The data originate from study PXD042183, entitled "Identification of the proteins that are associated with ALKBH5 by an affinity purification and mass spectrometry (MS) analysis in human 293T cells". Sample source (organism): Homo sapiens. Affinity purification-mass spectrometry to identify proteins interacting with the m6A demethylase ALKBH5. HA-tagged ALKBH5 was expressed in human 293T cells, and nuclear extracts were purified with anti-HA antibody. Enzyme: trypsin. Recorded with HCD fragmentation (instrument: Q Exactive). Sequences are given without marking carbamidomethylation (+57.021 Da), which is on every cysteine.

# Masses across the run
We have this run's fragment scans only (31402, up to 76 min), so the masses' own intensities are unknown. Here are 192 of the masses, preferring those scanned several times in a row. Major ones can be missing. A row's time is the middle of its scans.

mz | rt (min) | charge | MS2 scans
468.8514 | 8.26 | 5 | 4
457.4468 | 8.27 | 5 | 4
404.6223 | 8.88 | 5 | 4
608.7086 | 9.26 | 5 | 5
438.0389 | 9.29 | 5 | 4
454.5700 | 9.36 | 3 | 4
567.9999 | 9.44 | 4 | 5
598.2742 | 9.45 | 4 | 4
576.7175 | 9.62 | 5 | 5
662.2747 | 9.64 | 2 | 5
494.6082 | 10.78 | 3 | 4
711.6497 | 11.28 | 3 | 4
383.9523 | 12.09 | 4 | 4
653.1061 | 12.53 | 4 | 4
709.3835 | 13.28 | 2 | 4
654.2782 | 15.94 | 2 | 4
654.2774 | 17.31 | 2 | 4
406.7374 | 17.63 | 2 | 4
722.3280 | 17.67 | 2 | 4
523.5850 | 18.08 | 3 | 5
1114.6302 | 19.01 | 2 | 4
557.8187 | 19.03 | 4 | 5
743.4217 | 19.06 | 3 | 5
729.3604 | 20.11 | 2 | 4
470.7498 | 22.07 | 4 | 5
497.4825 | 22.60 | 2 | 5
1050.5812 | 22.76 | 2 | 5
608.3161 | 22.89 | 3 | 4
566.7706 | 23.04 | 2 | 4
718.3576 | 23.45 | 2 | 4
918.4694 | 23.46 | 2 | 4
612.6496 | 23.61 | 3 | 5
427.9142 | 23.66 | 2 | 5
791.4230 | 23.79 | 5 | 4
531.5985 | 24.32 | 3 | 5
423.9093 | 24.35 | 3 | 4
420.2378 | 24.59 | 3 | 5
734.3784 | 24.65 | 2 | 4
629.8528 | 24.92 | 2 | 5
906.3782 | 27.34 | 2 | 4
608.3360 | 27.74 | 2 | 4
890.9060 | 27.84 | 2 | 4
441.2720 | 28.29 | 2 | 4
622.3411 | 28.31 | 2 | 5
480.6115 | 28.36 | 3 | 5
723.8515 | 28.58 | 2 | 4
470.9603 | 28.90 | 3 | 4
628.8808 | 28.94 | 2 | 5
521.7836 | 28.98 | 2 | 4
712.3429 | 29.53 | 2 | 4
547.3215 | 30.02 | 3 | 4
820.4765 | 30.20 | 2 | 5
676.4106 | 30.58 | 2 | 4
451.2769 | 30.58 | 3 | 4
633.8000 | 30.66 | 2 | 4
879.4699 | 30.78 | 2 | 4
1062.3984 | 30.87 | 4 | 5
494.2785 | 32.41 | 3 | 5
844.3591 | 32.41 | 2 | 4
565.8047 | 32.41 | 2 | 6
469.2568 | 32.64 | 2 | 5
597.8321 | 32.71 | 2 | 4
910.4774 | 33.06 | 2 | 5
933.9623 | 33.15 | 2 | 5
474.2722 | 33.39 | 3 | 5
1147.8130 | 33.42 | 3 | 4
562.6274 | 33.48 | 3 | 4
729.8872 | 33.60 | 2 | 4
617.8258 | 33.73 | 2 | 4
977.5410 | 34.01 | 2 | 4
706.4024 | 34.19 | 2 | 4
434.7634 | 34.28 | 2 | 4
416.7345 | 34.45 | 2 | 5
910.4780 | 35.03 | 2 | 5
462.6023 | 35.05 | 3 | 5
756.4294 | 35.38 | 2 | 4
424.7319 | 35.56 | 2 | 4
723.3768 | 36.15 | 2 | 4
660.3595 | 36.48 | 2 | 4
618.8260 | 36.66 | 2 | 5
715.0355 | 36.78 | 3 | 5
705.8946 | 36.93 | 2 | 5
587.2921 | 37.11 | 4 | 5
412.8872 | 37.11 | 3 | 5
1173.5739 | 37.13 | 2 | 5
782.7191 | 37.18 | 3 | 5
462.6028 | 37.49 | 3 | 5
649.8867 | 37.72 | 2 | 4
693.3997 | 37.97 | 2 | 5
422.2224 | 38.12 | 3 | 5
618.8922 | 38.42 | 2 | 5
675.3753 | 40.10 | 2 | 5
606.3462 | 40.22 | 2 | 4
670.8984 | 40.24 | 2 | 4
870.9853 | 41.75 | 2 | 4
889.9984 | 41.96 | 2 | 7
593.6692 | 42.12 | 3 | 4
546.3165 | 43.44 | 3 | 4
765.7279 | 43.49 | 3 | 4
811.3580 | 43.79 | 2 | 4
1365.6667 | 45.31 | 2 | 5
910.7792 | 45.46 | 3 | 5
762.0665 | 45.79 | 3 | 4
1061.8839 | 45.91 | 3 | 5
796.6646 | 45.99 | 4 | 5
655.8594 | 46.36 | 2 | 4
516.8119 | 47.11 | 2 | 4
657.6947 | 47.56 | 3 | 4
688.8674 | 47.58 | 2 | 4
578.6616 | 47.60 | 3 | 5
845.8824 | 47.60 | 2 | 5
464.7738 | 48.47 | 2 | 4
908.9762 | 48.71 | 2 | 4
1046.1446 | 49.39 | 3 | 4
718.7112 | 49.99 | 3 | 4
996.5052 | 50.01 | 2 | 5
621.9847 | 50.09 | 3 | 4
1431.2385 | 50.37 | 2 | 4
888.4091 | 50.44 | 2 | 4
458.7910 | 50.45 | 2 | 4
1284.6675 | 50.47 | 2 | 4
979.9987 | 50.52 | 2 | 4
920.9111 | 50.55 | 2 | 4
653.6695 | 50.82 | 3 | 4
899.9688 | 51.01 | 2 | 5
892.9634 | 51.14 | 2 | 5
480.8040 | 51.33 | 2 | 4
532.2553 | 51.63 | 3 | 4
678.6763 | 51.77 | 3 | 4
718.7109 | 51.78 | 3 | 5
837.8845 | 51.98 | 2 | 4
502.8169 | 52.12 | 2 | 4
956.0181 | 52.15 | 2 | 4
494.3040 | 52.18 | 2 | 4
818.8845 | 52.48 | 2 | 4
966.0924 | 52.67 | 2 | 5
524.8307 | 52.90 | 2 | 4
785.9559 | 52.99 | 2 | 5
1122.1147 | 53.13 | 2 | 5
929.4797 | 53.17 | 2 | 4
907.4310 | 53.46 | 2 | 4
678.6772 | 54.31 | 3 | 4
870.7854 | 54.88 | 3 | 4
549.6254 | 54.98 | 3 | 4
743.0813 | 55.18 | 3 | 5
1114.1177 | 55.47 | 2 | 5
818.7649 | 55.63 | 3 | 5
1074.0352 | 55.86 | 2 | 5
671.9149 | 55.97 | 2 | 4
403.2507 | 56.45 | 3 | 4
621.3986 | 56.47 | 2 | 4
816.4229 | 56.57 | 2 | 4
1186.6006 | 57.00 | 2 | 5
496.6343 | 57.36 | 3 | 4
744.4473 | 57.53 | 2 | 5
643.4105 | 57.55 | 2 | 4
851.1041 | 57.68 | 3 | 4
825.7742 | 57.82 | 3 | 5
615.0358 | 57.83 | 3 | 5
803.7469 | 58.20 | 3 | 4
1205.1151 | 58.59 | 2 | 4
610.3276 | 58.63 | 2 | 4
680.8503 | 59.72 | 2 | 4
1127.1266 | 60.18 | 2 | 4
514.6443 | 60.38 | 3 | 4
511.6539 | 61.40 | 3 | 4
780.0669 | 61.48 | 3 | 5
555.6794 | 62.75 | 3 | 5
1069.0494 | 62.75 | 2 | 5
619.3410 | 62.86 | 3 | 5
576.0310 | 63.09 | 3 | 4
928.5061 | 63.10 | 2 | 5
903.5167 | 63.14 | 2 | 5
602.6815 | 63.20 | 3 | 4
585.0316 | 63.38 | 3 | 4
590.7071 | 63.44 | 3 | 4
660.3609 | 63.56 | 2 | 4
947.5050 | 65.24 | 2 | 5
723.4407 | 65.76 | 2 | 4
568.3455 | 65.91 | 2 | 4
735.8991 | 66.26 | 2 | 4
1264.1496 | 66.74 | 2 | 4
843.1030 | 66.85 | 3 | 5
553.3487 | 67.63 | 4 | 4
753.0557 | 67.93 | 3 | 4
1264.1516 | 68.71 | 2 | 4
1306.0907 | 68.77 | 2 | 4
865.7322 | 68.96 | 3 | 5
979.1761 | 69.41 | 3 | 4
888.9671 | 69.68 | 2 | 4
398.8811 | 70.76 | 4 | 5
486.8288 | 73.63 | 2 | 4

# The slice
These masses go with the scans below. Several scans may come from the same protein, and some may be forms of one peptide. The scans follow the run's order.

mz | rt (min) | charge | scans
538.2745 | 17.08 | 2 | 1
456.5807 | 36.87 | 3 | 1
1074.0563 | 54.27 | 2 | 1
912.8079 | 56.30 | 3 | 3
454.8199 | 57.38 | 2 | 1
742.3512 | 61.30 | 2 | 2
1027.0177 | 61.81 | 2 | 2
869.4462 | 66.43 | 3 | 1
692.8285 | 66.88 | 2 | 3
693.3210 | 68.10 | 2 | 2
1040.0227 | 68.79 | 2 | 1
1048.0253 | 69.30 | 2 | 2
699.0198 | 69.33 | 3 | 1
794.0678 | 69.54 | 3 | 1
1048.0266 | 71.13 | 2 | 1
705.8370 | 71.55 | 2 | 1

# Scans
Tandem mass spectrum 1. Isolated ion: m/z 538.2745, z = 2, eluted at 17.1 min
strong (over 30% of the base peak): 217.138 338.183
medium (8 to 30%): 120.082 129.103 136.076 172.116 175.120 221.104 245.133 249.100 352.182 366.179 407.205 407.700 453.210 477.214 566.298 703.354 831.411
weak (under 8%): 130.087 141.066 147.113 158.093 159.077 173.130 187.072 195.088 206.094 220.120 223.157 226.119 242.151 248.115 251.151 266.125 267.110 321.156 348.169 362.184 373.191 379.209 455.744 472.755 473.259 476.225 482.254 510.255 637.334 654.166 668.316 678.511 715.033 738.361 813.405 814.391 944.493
Fragment ions:
  175.12 y1 +R
  338.18 y2 +Y
  453.21 y3 +D
  566.30 y4 +I
  703.35 y5 +H
  352.18 y5++
  831.41 y6 +Q
  944.49 y7 +L
  472.76 y7++
  245.13 b2 +ML
  373.19 b3 +Q
  510.26 b4 +H
  738.36 b6 +ID
  158.09 y1-NH3
  321.16 y2-NH3
  813.41 y6-H2O
  814.39 y6-NH3
  407.21 y6-H2O++
  407.70 y6-NH3++
  217.14 a2
  482.25 a4
  223.16 int(HI-CO)
  242.15 int(LQ)
  251.15 int(HI)
  266.13 int(QH)
  366.18 int(HID)
  379.21 int(LQH)
  136.08 immonium Y
  473.26 y7++ iso1
Rank 1: MLQHIDYR - firm
Source protein: Small nuclear ribonucleoprotein-associated proteins B and B' (SNRPB, P14678) (or a close relative)

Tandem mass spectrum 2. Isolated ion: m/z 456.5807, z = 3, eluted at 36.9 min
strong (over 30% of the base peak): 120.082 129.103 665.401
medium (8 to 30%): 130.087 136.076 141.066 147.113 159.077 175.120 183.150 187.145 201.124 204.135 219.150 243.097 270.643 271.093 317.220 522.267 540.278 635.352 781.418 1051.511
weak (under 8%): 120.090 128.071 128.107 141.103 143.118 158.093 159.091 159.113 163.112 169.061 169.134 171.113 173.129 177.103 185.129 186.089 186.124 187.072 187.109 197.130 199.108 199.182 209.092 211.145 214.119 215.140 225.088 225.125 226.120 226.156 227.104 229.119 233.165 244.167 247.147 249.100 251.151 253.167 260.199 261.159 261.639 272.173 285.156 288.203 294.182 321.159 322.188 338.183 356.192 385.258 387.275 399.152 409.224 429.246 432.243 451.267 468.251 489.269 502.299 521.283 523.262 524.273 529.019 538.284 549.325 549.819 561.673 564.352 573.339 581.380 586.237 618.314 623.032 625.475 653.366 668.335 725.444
Fragment ions:
  147.11 y1 +K
  204.14 y2 +G
  317.22 y3 +L
  159.11 y3++
  432.24 y4 +D
  489.27 y5 +G
  618.31 y6 +E
  549.33 y10++
  271.09 b2 +[Delta:H(2)C(2)]-ED
  540.28 b4 +LR
  270.64 b4++
  653.37 b5 +L
  1051.51 b9
  129.10 y1-H2O
  130.09 y1-NH3
  186.12 y2-H2O
  187.11 y2-NH3
  522.27 b4-H2O
  261.64 b4-H2O++
  635.35 b5-H2O
  128.07 a1
  243.10 a2
  399.15 int(PEGD)
Rank 1: [Delta:H(2)C(2)]-EDLRLPEGDLGK - good
Source protein: Eukaryotic translation initiation factor 5A-1 (EIF5A, P63241) (or a close relative)

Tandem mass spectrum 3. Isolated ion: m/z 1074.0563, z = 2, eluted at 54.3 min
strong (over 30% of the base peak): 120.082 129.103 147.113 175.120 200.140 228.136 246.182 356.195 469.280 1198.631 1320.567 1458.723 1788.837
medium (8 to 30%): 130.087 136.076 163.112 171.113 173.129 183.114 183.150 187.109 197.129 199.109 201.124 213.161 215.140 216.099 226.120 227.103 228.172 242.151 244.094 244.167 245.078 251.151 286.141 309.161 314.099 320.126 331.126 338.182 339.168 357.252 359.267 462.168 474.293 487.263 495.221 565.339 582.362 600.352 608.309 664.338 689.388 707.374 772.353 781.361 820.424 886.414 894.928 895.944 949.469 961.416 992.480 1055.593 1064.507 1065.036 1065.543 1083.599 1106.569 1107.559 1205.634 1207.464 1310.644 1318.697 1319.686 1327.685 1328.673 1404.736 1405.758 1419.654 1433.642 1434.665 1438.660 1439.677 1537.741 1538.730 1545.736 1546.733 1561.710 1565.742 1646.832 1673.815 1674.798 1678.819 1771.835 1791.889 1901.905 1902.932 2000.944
Fragment ions:
  147.11 y1 +K
  246.18 y2 +V
  359.27 y3 +I
  474.29 y4 +D
  689.39 y6 +SQ
  820.42 y7 +M
  949.47 y8 +E
  1064.51 y9 +D
  1319.69 y11 +RV
  1434.67 y12 +D
  1565.74 y13 +M
  1678.82 y14 +L
  1791.89 y15 +L
  228.14 b2 +NL
  356.20 b3 +Q
  469.28 b4 +L
  582.36 b5 +L
  1083.60 b9
  1198.63 b10 +D
  1327.69 b11 +E
  664.34 b11++
  1458.72 b12 +M
  1545.74 b13 +S
  1673.82 b14 +Q
  1788.84 b15 +D
  894.93 b15++
  1901.91 b16 +I
  2000.94 b17 +V
  129.10 y1-H2O
  130.09 y1-NH3
  228.17 y2-H2O
  1902.93 y16-NH3
  338.18 b3-H2O
  339.17 b3-NH3
  565.34 b5-NH3
  1310.64 b11-NH3
  886.41 b15-NH3++
  992.48 b17-NH3++
  200.14 a2
  1065.04 precursor-H2O++
  1065.54 precursor-NH3++
  213.16 int(IV)
  216.10 int(SQ)
  242.15 int(LQ)
  244.09 int(QD)
  245.08 int(DE)
  331.13 int(SQD)
  462.17 int(MSQD)
  1546.73 b13 iso1
Rank 1: NLQLLMDRVDEMSQDIVK - firm
Source protein: Eukaryotic translation initiation factor 3 subunit H (EIF3H, O15372)

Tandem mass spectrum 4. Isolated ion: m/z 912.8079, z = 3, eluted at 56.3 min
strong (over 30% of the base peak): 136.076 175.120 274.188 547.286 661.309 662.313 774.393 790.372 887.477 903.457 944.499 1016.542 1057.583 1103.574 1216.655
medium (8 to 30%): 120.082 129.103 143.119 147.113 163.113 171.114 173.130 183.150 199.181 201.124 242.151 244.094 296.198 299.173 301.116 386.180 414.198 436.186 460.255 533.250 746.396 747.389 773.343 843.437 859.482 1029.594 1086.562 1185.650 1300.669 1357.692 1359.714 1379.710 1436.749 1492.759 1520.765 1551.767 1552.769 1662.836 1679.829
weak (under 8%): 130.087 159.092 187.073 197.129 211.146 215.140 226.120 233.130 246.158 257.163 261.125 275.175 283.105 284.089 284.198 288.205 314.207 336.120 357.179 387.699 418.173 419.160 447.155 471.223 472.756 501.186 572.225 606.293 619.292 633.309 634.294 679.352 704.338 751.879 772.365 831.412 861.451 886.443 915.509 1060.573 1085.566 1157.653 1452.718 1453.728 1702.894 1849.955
Fragment ions:
  175.12 y1 +R
  274.19 y2 +V
  460.26 y4 +GE
  547.29 y5 +S
  662.31 y6 +D
  790.37 y7 +Q
  903.46 y8 +L
  1016.54 y9 +L
  1103.57 y10 +S
  1216.66 y11 +L
  1436.75 y13 +GY
  1551.77 y14 +D
  1679.83 y15 +Q
  386.18 b3 +RND
  533.25 b4 +F
  661.31 b5 +Q
  774.39 b6 +L
  387.70 b6++
  887.48 b7 +I
  944.50 b8 +G
  472.76 b8++
  1057.58 b9 +I
  1185.65 b10 +Q
  1300.67 b11 +D
  1357.69 b12 +G
  679.35 b12++
  1520.77 b13 +Y
  257.16 y2-NH3
  772.37 y7-H2O
  773.34 y7-NH3
  1085.57 y10-H2O
  831.41 y15-H2O++
  751.88 b13-H2O++
  633.31 a5
  746.40 a6
  859.48 a7
  1029.59 a9
  1157.65 a10
  1492.76 a13
  143.12 int(IG-CO)
  171.11 int(IG)
  173.13 int(LS-CO)
  187.07 int(GE)
  201.12 int(LS)
  242.15 int(QL)
  244.09 int(QD)
  284.20 int(LIG)
  296.20 int(LSL-H2O)
  299.17 int(GIQ)
  301.12 int(QDG)
  314.21 int(LSL)
  336.12 int(DGY)
  357.18 int(IQD)
  414.20 int(GIQD)
  120.08 immonium F
  136.08 immonium Y
  1552.77 y14 iso1
Rank 1: RNDFQLIGIQDGYLSLLQDSGEVR - firm
Source protein: Eukaryotic translation initiation factor 5A-1 (EIF5A, P63241)

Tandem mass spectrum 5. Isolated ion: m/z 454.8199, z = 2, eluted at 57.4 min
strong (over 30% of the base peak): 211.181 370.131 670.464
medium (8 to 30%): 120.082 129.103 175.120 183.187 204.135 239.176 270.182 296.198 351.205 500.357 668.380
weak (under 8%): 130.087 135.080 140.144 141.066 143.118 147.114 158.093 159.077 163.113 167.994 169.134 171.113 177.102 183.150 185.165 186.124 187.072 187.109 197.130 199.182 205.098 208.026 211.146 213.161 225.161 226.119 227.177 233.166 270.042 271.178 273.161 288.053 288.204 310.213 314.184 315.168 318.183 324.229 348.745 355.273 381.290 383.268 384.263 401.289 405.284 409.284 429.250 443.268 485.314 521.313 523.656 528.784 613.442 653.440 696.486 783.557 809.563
Fragment ions: none made
Rank 1: none found

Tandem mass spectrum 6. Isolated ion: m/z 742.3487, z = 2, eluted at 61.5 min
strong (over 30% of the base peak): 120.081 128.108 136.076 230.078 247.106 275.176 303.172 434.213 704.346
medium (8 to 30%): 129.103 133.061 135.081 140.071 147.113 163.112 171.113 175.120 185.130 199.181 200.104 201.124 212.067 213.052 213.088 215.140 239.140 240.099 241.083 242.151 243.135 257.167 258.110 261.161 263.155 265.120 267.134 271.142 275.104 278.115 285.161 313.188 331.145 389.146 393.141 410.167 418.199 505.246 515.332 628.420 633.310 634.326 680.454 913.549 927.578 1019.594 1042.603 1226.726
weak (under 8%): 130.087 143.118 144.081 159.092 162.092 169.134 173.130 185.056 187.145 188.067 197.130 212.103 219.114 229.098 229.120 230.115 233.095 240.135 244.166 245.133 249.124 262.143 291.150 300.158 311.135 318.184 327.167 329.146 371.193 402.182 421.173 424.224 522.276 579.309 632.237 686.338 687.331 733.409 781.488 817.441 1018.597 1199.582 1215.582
Fragment ions:
  133.06 y1 +N
  247.11 y2 +N
  410.17 y3 +Y
  303.17 b2 +[Acetyl]-LF
  434.21 b3 +M
  505.25 b4 +A
  633.31 b5 +Q
  704.35 b6 +A
  230.08 y2-NH3
  393.14 y3-NH3
  285.16 b2-H2O
  686.34 b6-H2O
  128.11 a1
  275.18 a2
  185.13 int(AL)
  200.10 int(AQ)
  230.12 int(QE-CO)
  240.10 int(QE-H2O)
  242.15 int(LQ)
  258.11 int(QE)
  271.14 int(AQA)
  278.12 int(YN)
  313.19 int(QAL)
  331.15 int(MAQ)
  371.19 int(LQE)
  402.18 int(MAQA)
  421.17 int(QEY)
  120.08 immonium F
  136.08 immonium Y
Rank 1: [Acetyl]-LFMAQALQEYNN - good
Source protein: Eukaryotic translation initiation factor 3 subunit H (EIF3H, O15372)

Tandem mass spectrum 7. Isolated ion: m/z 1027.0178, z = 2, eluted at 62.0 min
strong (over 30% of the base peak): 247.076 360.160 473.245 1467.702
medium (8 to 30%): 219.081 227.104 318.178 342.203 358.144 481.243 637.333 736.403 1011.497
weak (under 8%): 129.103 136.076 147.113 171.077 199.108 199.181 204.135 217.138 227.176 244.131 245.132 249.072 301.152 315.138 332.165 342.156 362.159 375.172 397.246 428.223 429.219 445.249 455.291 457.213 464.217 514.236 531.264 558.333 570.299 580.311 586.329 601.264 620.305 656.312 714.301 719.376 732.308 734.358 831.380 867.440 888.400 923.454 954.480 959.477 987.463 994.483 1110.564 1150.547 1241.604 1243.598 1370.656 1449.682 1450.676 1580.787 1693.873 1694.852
Fragment ions:
  147.11 y1 +K
  204.14 y2 +G
  318.18 y3 +N
  481.24 y4 +Y
  580.31 y5 +V
  637.33 y6 +G
  736.40 y7 +V
  867.44 y8 +M
  954.48 y9 +S
  1011.50 y10 +G
  1110.56 y11 +V
  1241.60 y12 +M
  1370.66 y13 +E
  1467.70 y14 +P
  734.36 y14++
  1580.79 y15 +L
  1693.87 y16 +I
  247.08 b2 +DM
  360.16 b3 +I
  473.25 b4 +I
  586.33 b5 +L
  129.10 y1-H2O
  301.15 y3-NH3
  464.22 y4-NH3
  620.31 y6-NH3
  719.38 y7-NH3
  1449.68 y14-H2O
  1450.68 y14-NH3
  219.08 a2
  332.17 a3
  445.25 a4
  558.33 a5
  199.11 int(PE-CO)
  199.18 int(II-CO)
  217.14 int(MI-CO)
  227.10 int(PE)
  227.18 int(II)
  244.13 int(VGS)
  245.13 int(MI)
  358.14 int(PEM)
  375.17 int(MVGS)
  457.21 int(PEMV)
  514.24 int(PEMVG)
  601.26 int(PEMVGS)
  136.08 immonium Y
Rank 1: DMIILPEMVGSMVGVYNGK - firm
Source protein: Small ribosomal subunit protein uS19 (RPS15, P62841)

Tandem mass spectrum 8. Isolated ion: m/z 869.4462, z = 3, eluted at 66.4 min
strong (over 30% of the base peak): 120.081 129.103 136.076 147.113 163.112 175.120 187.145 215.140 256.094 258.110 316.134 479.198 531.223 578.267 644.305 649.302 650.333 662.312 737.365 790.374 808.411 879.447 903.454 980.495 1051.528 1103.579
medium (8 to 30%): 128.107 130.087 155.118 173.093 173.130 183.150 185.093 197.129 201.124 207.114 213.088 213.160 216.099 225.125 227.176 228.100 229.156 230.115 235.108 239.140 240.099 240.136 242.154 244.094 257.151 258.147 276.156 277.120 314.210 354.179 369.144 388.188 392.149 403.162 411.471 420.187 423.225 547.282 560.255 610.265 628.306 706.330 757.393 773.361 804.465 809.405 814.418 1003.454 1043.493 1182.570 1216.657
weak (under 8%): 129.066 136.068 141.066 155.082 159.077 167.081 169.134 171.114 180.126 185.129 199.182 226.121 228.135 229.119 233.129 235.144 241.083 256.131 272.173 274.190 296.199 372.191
Compared with scan 4, this peptide measures about 130.09 Da lighter. Recurring here: that scan's y1, y2, y5, y6, y7, y8, y10 and y11. Shifted by that mass: scan 4's b3 to 256.09 (b2 here), b4 to 403.16 (b3 here), b5 to 531.22 (b4 here), b6 to 644.31 (b5 here), b7 to 757.39 (b6 here).
Fragment ions:
  175.12 y1 +R
  274.19 y2 +V
  547.28 y5 +SGE
  662.31 y6 +D
  790.37 y7 +Q
  903.45 y8 +L
  1103.58 y10 +SL
  1216.66 y11 +L
  141.07 b1 +[Delta:H(2)C(2)]-N
  256.09 b2 +D
  403.16 b3 +F
  531.22 b4 +Q
  644.31 b5 +L
  757.39 b6 +I
  814.42 b7 +G
  228.10 a2
  296.20 int(LSL-H2O)
  314.21 int(LSL)
  120.08 immonium F
  136.08 immonium Y
Rank 1: [Delta:H(2)C(2)]-NDFQLIGIQDGYLSLLQDSGEVR - good
Source protein: Eukaryotic translation initiation factor 5A-1 (EIF5A, P63241)

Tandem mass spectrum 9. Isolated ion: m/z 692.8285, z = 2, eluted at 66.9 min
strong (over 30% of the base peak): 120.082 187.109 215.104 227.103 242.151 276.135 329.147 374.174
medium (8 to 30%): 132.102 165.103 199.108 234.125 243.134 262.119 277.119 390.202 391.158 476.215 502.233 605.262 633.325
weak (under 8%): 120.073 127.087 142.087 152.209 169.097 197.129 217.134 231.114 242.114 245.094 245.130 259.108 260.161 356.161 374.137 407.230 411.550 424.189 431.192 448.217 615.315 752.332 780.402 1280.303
Fragment ions:
  132.10 y1 +L
  260.16 y2 +Q
  407.23 y3 +F
  633.33 y5 +PE
  780.40 y6 +F
  215.10 b2 +DV
  329.15 b3 +N
  476.22 b4 +F
  605.26 b5 +E
  752.33 b6 +F
  242.15 y2-H2O
  243.13 y2-NH3
  390.20 y3-NH3
  615.32 y5-H2O
  187.11 a2
  448.22 a4
  199.11 int(PE-CO)
  217.13 int(FP-CO)
  227.10 int(PE)
  234.13 int(NF-CO)
  245.13 int(FP)
  259.11 int(FE-H2O)
  262.12 int(NF)
  276.14 int(FQ)
  277.12 int(FE)
  356.16 int(EFP-H2O)
  374.17 int(EFP)
  424.19 int(FEF)
  502.23 int(PEFQ)
  120.08 immonium F
Rank 1: DVNFEFPEFQL - firm
Source protein: Small ribosomal subunit protein eS7 (RPS7, P62081)

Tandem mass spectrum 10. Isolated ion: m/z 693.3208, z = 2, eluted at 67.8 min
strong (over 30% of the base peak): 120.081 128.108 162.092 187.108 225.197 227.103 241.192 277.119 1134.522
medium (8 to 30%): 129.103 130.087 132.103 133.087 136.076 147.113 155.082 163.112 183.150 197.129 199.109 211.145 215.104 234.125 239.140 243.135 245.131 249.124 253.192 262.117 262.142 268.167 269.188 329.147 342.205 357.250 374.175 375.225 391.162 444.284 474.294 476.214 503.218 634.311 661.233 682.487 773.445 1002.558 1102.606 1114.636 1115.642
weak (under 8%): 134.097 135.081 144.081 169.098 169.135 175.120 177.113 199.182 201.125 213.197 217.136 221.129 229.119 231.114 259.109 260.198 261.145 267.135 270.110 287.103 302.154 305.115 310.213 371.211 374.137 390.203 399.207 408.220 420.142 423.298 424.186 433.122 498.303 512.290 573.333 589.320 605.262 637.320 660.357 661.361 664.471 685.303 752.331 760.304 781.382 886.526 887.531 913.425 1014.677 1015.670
Relative to scan 9, this peptide measures about 0.98 Da heavier. Recurring here: that scan's b2, b3, b4, b5, b6 and y1. Moved by the same mass: that scan's y2 to 261.15, y3 to 408.22, y5 to 634.31, y6 to 781.38.
Fragment ions:
  132.10 y1 +L
  261.15 y2 +Q[Deamidated]
  408.22 y3 +F
  634.31 y5 +PE
  781.38 y6 +F
  215.10 b2 +DV
  329.15 b3 +N
  476.21 b4 +F
  605.26 b5 +E
  752.33 b6 +F
  243.14 y2-H2O
  390.20 y3-H2O
  187.11 a2
  120.08 immonium F
Rank 1: DVNFEFPEFQ[Deamidated]L - good
Source protein: Small ribosomal subunit protein eS7 (RPS7, P62081)

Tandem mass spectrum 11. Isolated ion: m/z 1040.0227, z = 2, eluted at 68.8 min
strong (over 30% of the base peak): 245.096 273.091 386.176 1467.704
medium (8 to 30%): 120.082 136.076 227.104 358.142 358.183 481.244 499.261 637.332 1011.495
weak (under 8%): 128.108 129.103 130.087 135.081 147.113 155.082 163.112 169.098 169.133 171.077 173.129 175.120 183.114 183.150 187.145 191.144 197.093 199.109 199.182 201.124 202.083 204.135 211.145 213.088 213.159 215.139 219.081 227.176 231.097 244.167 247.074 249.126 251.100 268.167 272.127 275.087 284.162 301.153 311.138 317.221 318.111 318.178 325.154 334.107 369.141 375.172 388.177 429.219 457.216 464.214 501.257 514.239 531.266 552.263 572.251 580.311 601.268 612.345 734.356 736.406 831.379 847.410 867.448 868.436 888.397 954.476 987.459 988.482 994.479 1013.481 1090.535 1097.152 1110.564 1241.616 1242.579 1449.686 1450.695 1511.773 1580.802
Compared with scan 7, the neutral mass is about 26.01 Da heavier. The peaks in common include scan 7's y8, y9, y10, y11, y12, y14, y14++ and y15. Shifted by that mass: scan 7's b2 to 273.09, b3 to 386.18, b4 to 499.26, b5 to 612.35.
Fragment ions:
  147.11 y1 +K
  204.14 y2 +G
  318.18 y3 +N
  481.24 y4 +Y
  580.31 y5 +V
  637.33 y6 +G
  736.41 y7 +V
  867.45 y8 +M
  954.48 y9 +S
  1011.50 y10 +G
  1110.56 y11 +V
  1241.62 y12 +M
  1467.70 y14 +PE
  734.36 y14++
  1580.80 y15 +L
  273.09 b2 +[Delta:H(2)C(2)]-DM
  386.18 b3 +I
  499.26 b4 +I
  612.35 b5 +L
  129.10 y1-H2O
  130.09 y1-NH3
  301.15 y3-NH3
  464.21 y4-NH3
  994.48 y10-NH3
  1449.69 y14-H2O
  245.10 a2
  358.18 a3
  183.15 int(LP-CO)
  199.11 int(PE-CO)
  199.18 int(II-CO)
  211.15 int(LP)
  219.08 int(SM)
  227.10 int(PE)
  227.18 int(II)
  358.14 int(PEM)
  375.17 int(MVGS)
  457.22 int(PEMV)
  514.24 int(PEMVG)
  601.27 int(PEMVGS)
  136.08 immonium Y
Rank 1: [Delta:H(2)C(2)]-DMIILPEMVGSMVGVYNGK - good
Source protein: Small ribosomal subunit protein uS19 (RPS15, P62841)

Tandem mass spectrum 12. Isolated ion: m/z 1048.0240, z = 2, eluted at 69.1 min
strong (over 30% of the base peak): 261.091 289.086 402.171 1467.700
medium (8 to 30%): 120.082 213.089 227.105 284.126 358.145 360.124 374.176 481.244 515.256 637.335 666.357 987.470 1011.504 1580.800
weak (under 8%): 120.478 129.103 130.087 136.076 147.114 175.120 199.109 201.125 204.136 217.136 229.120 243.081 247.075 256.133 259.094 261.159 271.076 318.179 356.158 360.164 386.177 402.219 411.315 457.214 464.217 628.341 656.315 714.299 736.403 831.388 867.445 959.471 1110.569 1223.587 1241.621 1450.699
Relative to scan 11, this peptide measures about 16.00 Da heavier. Shared peaks include scan 11's y6, y7, y8, y10, y11, y12, y14 and y15. Moved by the same mass: scan 11's b2 to 289.09, b3 to 402.17, b4 to 515.26, b5 to 628.34.
Fragment ions:
  147.11 y1 +K
  204.14 y2 +G
  318.18 y3 +N
  481.24 y4 +Y
  637.34 y6 +GV
  736.40 y7 +V
  867.45 y8 +M
  1011.50 y10 +GS
  1110.57 y11 +V
  1241.62 y12 +M
  1467.70 y14 +PE
  1580.80 y15 +L
  289.09 b2 +[Delta:H(2)C(2)]-DM[Oxidation]
  402.17 b3 +I
  515.26 b4 +I
  628.34 b5 +L
  129.10 y1-H2O
  130.09 y1-NH3
  464.22 y4-NH3
  1223.59 y12-H2O
  1450.70 y14-NH3
  271.08 b2-H2O
  261.09 a2
  374.18 a3
  199.11 int(PE-CO)
  227.11 int(PE)
  358.15 int(PEM)
  360.16 int(EMV)
  457.21 int(PEMV)
  136.08 immonium Y
Rank 1: [Delta:H(2)C(2)]-DM[Oxidation]IILPEMVGSMVGVYNGK - good
Source protein: Small ribosomal subunit protein uS19 (RPS15, P62841)

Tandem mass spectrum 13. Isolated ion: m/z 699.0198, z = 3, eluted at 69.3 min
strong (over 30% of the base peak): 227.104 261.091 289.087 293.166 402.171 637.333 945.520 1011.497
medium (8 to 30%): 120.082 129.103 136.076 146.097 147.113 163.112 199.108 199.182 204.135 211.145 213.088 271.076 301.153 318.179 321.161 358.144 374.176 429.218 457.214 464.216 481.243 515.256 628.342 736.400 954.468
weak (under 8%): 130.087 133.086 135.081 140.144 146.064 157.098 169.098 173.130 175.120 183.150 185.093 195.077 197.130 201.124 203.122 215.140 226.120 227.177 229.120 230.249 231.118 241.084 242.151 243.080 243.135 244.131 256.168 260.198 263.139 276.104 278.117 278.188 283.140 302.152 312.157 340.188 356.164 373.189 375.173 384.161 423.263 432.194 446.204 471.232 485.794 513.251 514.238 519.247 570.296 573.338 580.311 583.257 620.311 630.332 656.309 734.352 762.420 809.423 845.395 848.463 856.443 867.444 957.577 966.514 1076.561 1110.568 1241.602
The same neutral mass as scan 12, at another charge and at about the same time. Recurring here: that scan's y3, y4, y6, y7, y8, y10, y11 and y12.
Fragment ions:
  147.11 y1 +K
  204.14 y2 +G
  318.18 y3 +N
  481.24 y4 +Y
  580.31 y5 +V
  637.33 y6 +G
  736.40 y7 +V
  867.44 y8 +M
  954.47 y9 +S
  1011.50 y10 +G
  1110.57 y11 +V
  1241.60 y12 +M
  734.35 y14++ +PE
  289.09 b2 +[Delta:H(2)C(2)]-DM[Oxidation]
  402.17 b3 +I
  515.26 b4 +I
  628.34 b5 +L
  129.10 y1-H2O
  130.09 y1-NH3
  301.15 y3-NH3
  464.22 y4-NH3
  620.31 y6-NH3
  271.08 b2-H2O
  384.16 b3-H2O
  261.09 a2
  374.18 a3
  157.10 int(VG)
  183.15 int(LP-CO)
  199.11 int(PE-CO)
  199.18 int(II-CO)
  203.12 int(MV-CO)
  211.15 int(LP)
  226.12 int(VGS-H2O)
  227.10 int(PE)
  227.18 int(II)
  231.12 int(MV)
  244.13 int(VGS)
  256.17 int(VGV)
  263.14 int(VY)
  276.10 int(GSM)
  278.12 int(YN)
  340.19 int(LPE)
  358.14 int(PEM)
  375.17 int(MVGS)
  457.21 int(PEMV)
  471.23 int(LPEM)
  514.24 int(PEMVG)
  136.08 immonium Y
Rank 1: [Delta:H(2)C(2)]-DM[Oxidation]IILPEMVGSMVGVYNGK - good
Source protein: Small ribosomal subunit protein uS19 (RPS15, P62841)

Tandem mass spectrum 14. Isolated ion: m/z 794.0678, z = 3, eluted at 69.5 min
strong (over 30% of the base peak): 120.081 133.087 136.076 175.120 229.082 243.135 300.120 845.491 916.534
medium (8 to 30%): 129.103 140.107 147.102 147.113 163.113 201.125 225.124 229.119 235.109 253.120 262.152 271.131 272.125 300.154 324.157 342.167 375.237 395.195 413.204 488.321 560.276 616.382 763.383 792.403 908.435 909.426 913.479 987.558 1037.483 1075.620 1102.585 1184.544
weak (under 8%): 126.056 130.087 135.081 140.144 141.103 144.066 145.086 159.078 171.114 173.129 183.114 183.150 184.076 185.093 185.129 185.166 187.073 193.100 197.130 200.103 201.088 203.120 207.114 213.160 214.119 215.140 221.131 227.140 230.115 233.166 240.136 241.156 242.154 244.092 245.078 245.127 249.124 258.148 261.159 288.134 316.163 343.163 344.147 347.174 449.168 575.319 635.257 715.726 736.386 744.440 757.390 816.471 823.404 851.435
Fragment ions:
  175.12 y1 +R
  262.15 y2 +S
  375.24 y3 +L
  488.32 y4 +L
  616.38 y5 +Q
  744.44 y6 +Q
  845.49 y7 +T
  916.53 y8 +A
  987.56 y9 +A
  1102.59 y10 +D
  271.13 b2 +[Acetyl]-EV
  342.17 b3 +A
  413.20 b4 +A
  560.28 b5 +F
  245.13 y2-NH3
  253.12 b2-H2O
  324.16 b3-H2O
  395.20 b4-H2O
  144.07 a1
  243.14 a2
  159.08 int(DA-CO)
  171.11 int(VA)
  173.13 int(LS-CO)
  183.11 int(LS-H2O)
  187.07 int(DA)
  200.10 int(AQ)
  201.13 int(LS)
  229.12 int(DL)
  230.12 int(TQ)
  344.15 int(DLD)
  347.17 int(FAQ)
  120.08 immonium F
Rank 1: [Acetyl]-EVAAFAQFGSDLDAATQQLLSR - fair
Source protein: ATP synthase F(1) complex subunit alpha, mitochondrial (ATP5F1A, P25705), if the peptide is right

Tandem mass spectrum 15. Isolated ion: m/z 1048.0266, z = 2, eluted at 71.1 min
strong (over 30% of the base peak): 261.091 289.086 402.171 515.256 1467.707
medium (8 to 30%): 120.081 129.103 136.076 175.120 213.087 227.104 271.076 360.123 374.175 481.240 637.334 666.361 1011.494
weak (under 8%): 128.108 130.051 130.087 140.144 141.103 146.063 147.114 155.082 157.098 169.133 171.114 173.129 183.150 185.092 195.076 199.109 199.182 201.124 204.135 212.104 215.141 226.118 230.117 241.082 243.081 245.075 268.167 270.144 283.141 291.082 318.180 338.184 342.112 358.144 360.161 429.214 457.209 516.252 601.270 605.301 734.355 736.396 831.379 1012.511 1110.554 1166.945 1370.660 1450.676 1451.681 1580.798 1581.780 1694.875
The same neutral mass as scan 13, in a different charge state, but 2 min later. Recurring here: that scan's y2, y3, y4, y6, y7, y10, y11 and y14++.
Fragment ions:
  147.11 y1 +K
  204.14 y2 +G
  318.18 y3 +N
  481.24 y4 +Y
  637.33 y6 +GV
  736.40 y7 +V
  1011.49 y10 +GSM
  1110.55 y11 +V
  1370.66 y13 +EM
  1467.71 y14 +P
  734.36 y14++
  1580.80 y15 +L
  289.09 b2 +[Delta:H(2)C(2)]-DM[Oxidation]
  402.17 b3 +I
  515.26 b4 +I
  129.10 y1-H2O
  130.09 y1-NH3
  1450.68 y14-NH3
  271.08 b2-H2O
  261.09 a2
  374.18 a3
  157.10 int(VG)
  199.11 int(PE-CO)
  227.10 int(PE)
  358.14 int(PEM)
  360.16 int(EMV)
  601.27 int(PEMVGS)
  136.08 immonium Y
  1451.68 y14-NH3 iso1
Rank 1: [Delta:H(2)C(2)]-DM[Oxidation]IILPEMVGSMVGVYNGK - good
Source protein: Small ribosomal subunit protein uS19 (RPS15, P62841)

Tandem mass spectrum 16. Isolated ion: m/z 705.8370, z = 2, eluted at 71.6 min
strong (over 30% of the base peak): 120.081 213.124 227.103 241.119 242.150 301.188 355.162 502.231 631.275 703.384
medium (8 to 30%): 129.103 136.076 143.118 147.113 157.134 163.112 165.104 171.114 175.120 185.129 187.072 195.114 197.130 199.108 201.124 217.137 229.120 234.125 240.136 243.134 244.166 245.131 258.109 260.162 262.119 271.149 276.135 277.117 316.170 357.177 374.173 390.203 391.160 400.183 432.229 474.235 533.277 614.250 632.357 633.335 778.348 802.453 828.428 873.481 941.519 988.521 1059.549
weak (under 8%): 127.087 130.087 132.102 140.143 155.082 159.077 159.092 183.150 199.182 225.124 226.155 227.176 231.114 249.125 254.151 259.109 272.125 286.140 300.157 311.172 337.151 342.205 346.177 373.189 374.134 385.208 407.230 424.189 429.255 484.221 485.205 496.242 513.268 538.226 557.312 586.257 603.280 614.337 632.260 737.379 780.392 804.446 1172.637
Relative to scan 9, the neutral mass is about 26.02 Da heavier. The peaks in common include scan 9's y1, y2, y3 and y6. Shifted by that mass: that scan's b2 to 241.12, b3 to 355.16, b4 to 502.23, b5 to 631.28, b6 to 778.35.
Fragment ions:
  132.10 y1 +L
  260.16 y2 +Q
  407.23 y3 +F
  780.39 y6 +FPE
  241.12 b2 +[Delta:H(2)C(2)]-DV
  355.16 b3 +N
  502.23 b4 +F
  631.28 b5 +E
  778.35 b6 +F
  242.15 y2-H2O
  243.13 y2-NH3
  390.20 y3-NH3
  337.15 b3-H2O
  484.22 b4-H2O
  485.21 b4-NH3
  614.25 b5-NH3
  213.12 a2
  474.24 a4
  603.28 a5
  374.17 int(EFP)
  391.16 int(NFE)
  424.19 int(FEF)
  120.08 immonium F
Rank 1: [Delta:H(2)C(2)]-DVNFEFPEFQL - good
Source protein: Small ribosomal subunit protein eS7 (RPS7, P62081)

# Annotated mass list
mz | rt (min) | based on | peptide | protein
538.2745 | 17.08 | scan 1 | MLQHIDYR | SNRPB (or a close relative)
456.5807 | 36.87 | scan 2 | [Delta:H(2)C(2)]-EDLRLPEGDLGK | EIF5A (or a close relative)
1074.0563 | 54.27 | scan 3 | NLQLLMDRVDEMSQDIVK | EIF3H
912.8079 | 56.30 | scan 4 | RNDFQLIGIQDGYLSLLQDSGEVR | EIF5A
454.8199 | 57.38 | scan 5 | not assigned | -
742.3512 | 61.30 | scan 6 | [Acetyl]-LFMAQALQEYNN | EIF3H
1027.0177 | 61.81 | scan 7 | DMIILPEMVGSMVGVYNGK | RPS15
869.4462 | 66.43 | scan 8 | [Delta:H(2)C(2)]-NDFQLIGIQDGYLSLLQDSGEVR | EIF5A
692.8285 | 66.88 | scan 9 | DVNFEFPEFQL | RPS7
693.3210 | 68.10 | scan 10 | DVNFEFPEFQ[Deamidated]L | RPS7
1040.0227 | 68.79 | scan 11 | [Delta:H(2)C(2)]-DMIILPEMVGSMVGVYNGK | RPS15
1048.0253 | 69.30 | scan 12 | [Delta:H(2)C(2)]-DM[Oxidation]IILPEMVGSMVGVYNGK | RPS15
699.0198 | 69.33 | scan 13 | [Delta:H(2)C(2)]-DM[Oxidation]IILPEMVGSMVGVYNGK | RPS15
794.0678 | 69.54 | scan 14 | [Acetyl]-EVAAFAQFGSDLDAATQQLLSR (uncertain) | ATP5F1A, if the peptide is right
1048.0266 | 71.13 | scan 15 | [Delta:H(2)C(2)]-DM[Oxidation]IILPEMVGSMVGVYNGK | RPS15
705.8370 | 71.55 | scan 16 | [Delta:H(2)C(2)]-DVNFEFPEFQL | RPS7

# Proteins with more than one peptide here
- Scans 2, 4 and 8: 3 peptides of Eukaryotic translation initiation factor 5A-1 (EIF5A, P63241). These scans cover residues 86-121 of its 154 residues. 1 of the peptides could also come from a close relative.
- Scans 3 and 6: 2 peptides of Eukaryotic translation initiation factor 3 subunit H (EIF3H, O15372). These scans cover residues 242-259 and 341-352 of its 352 residues.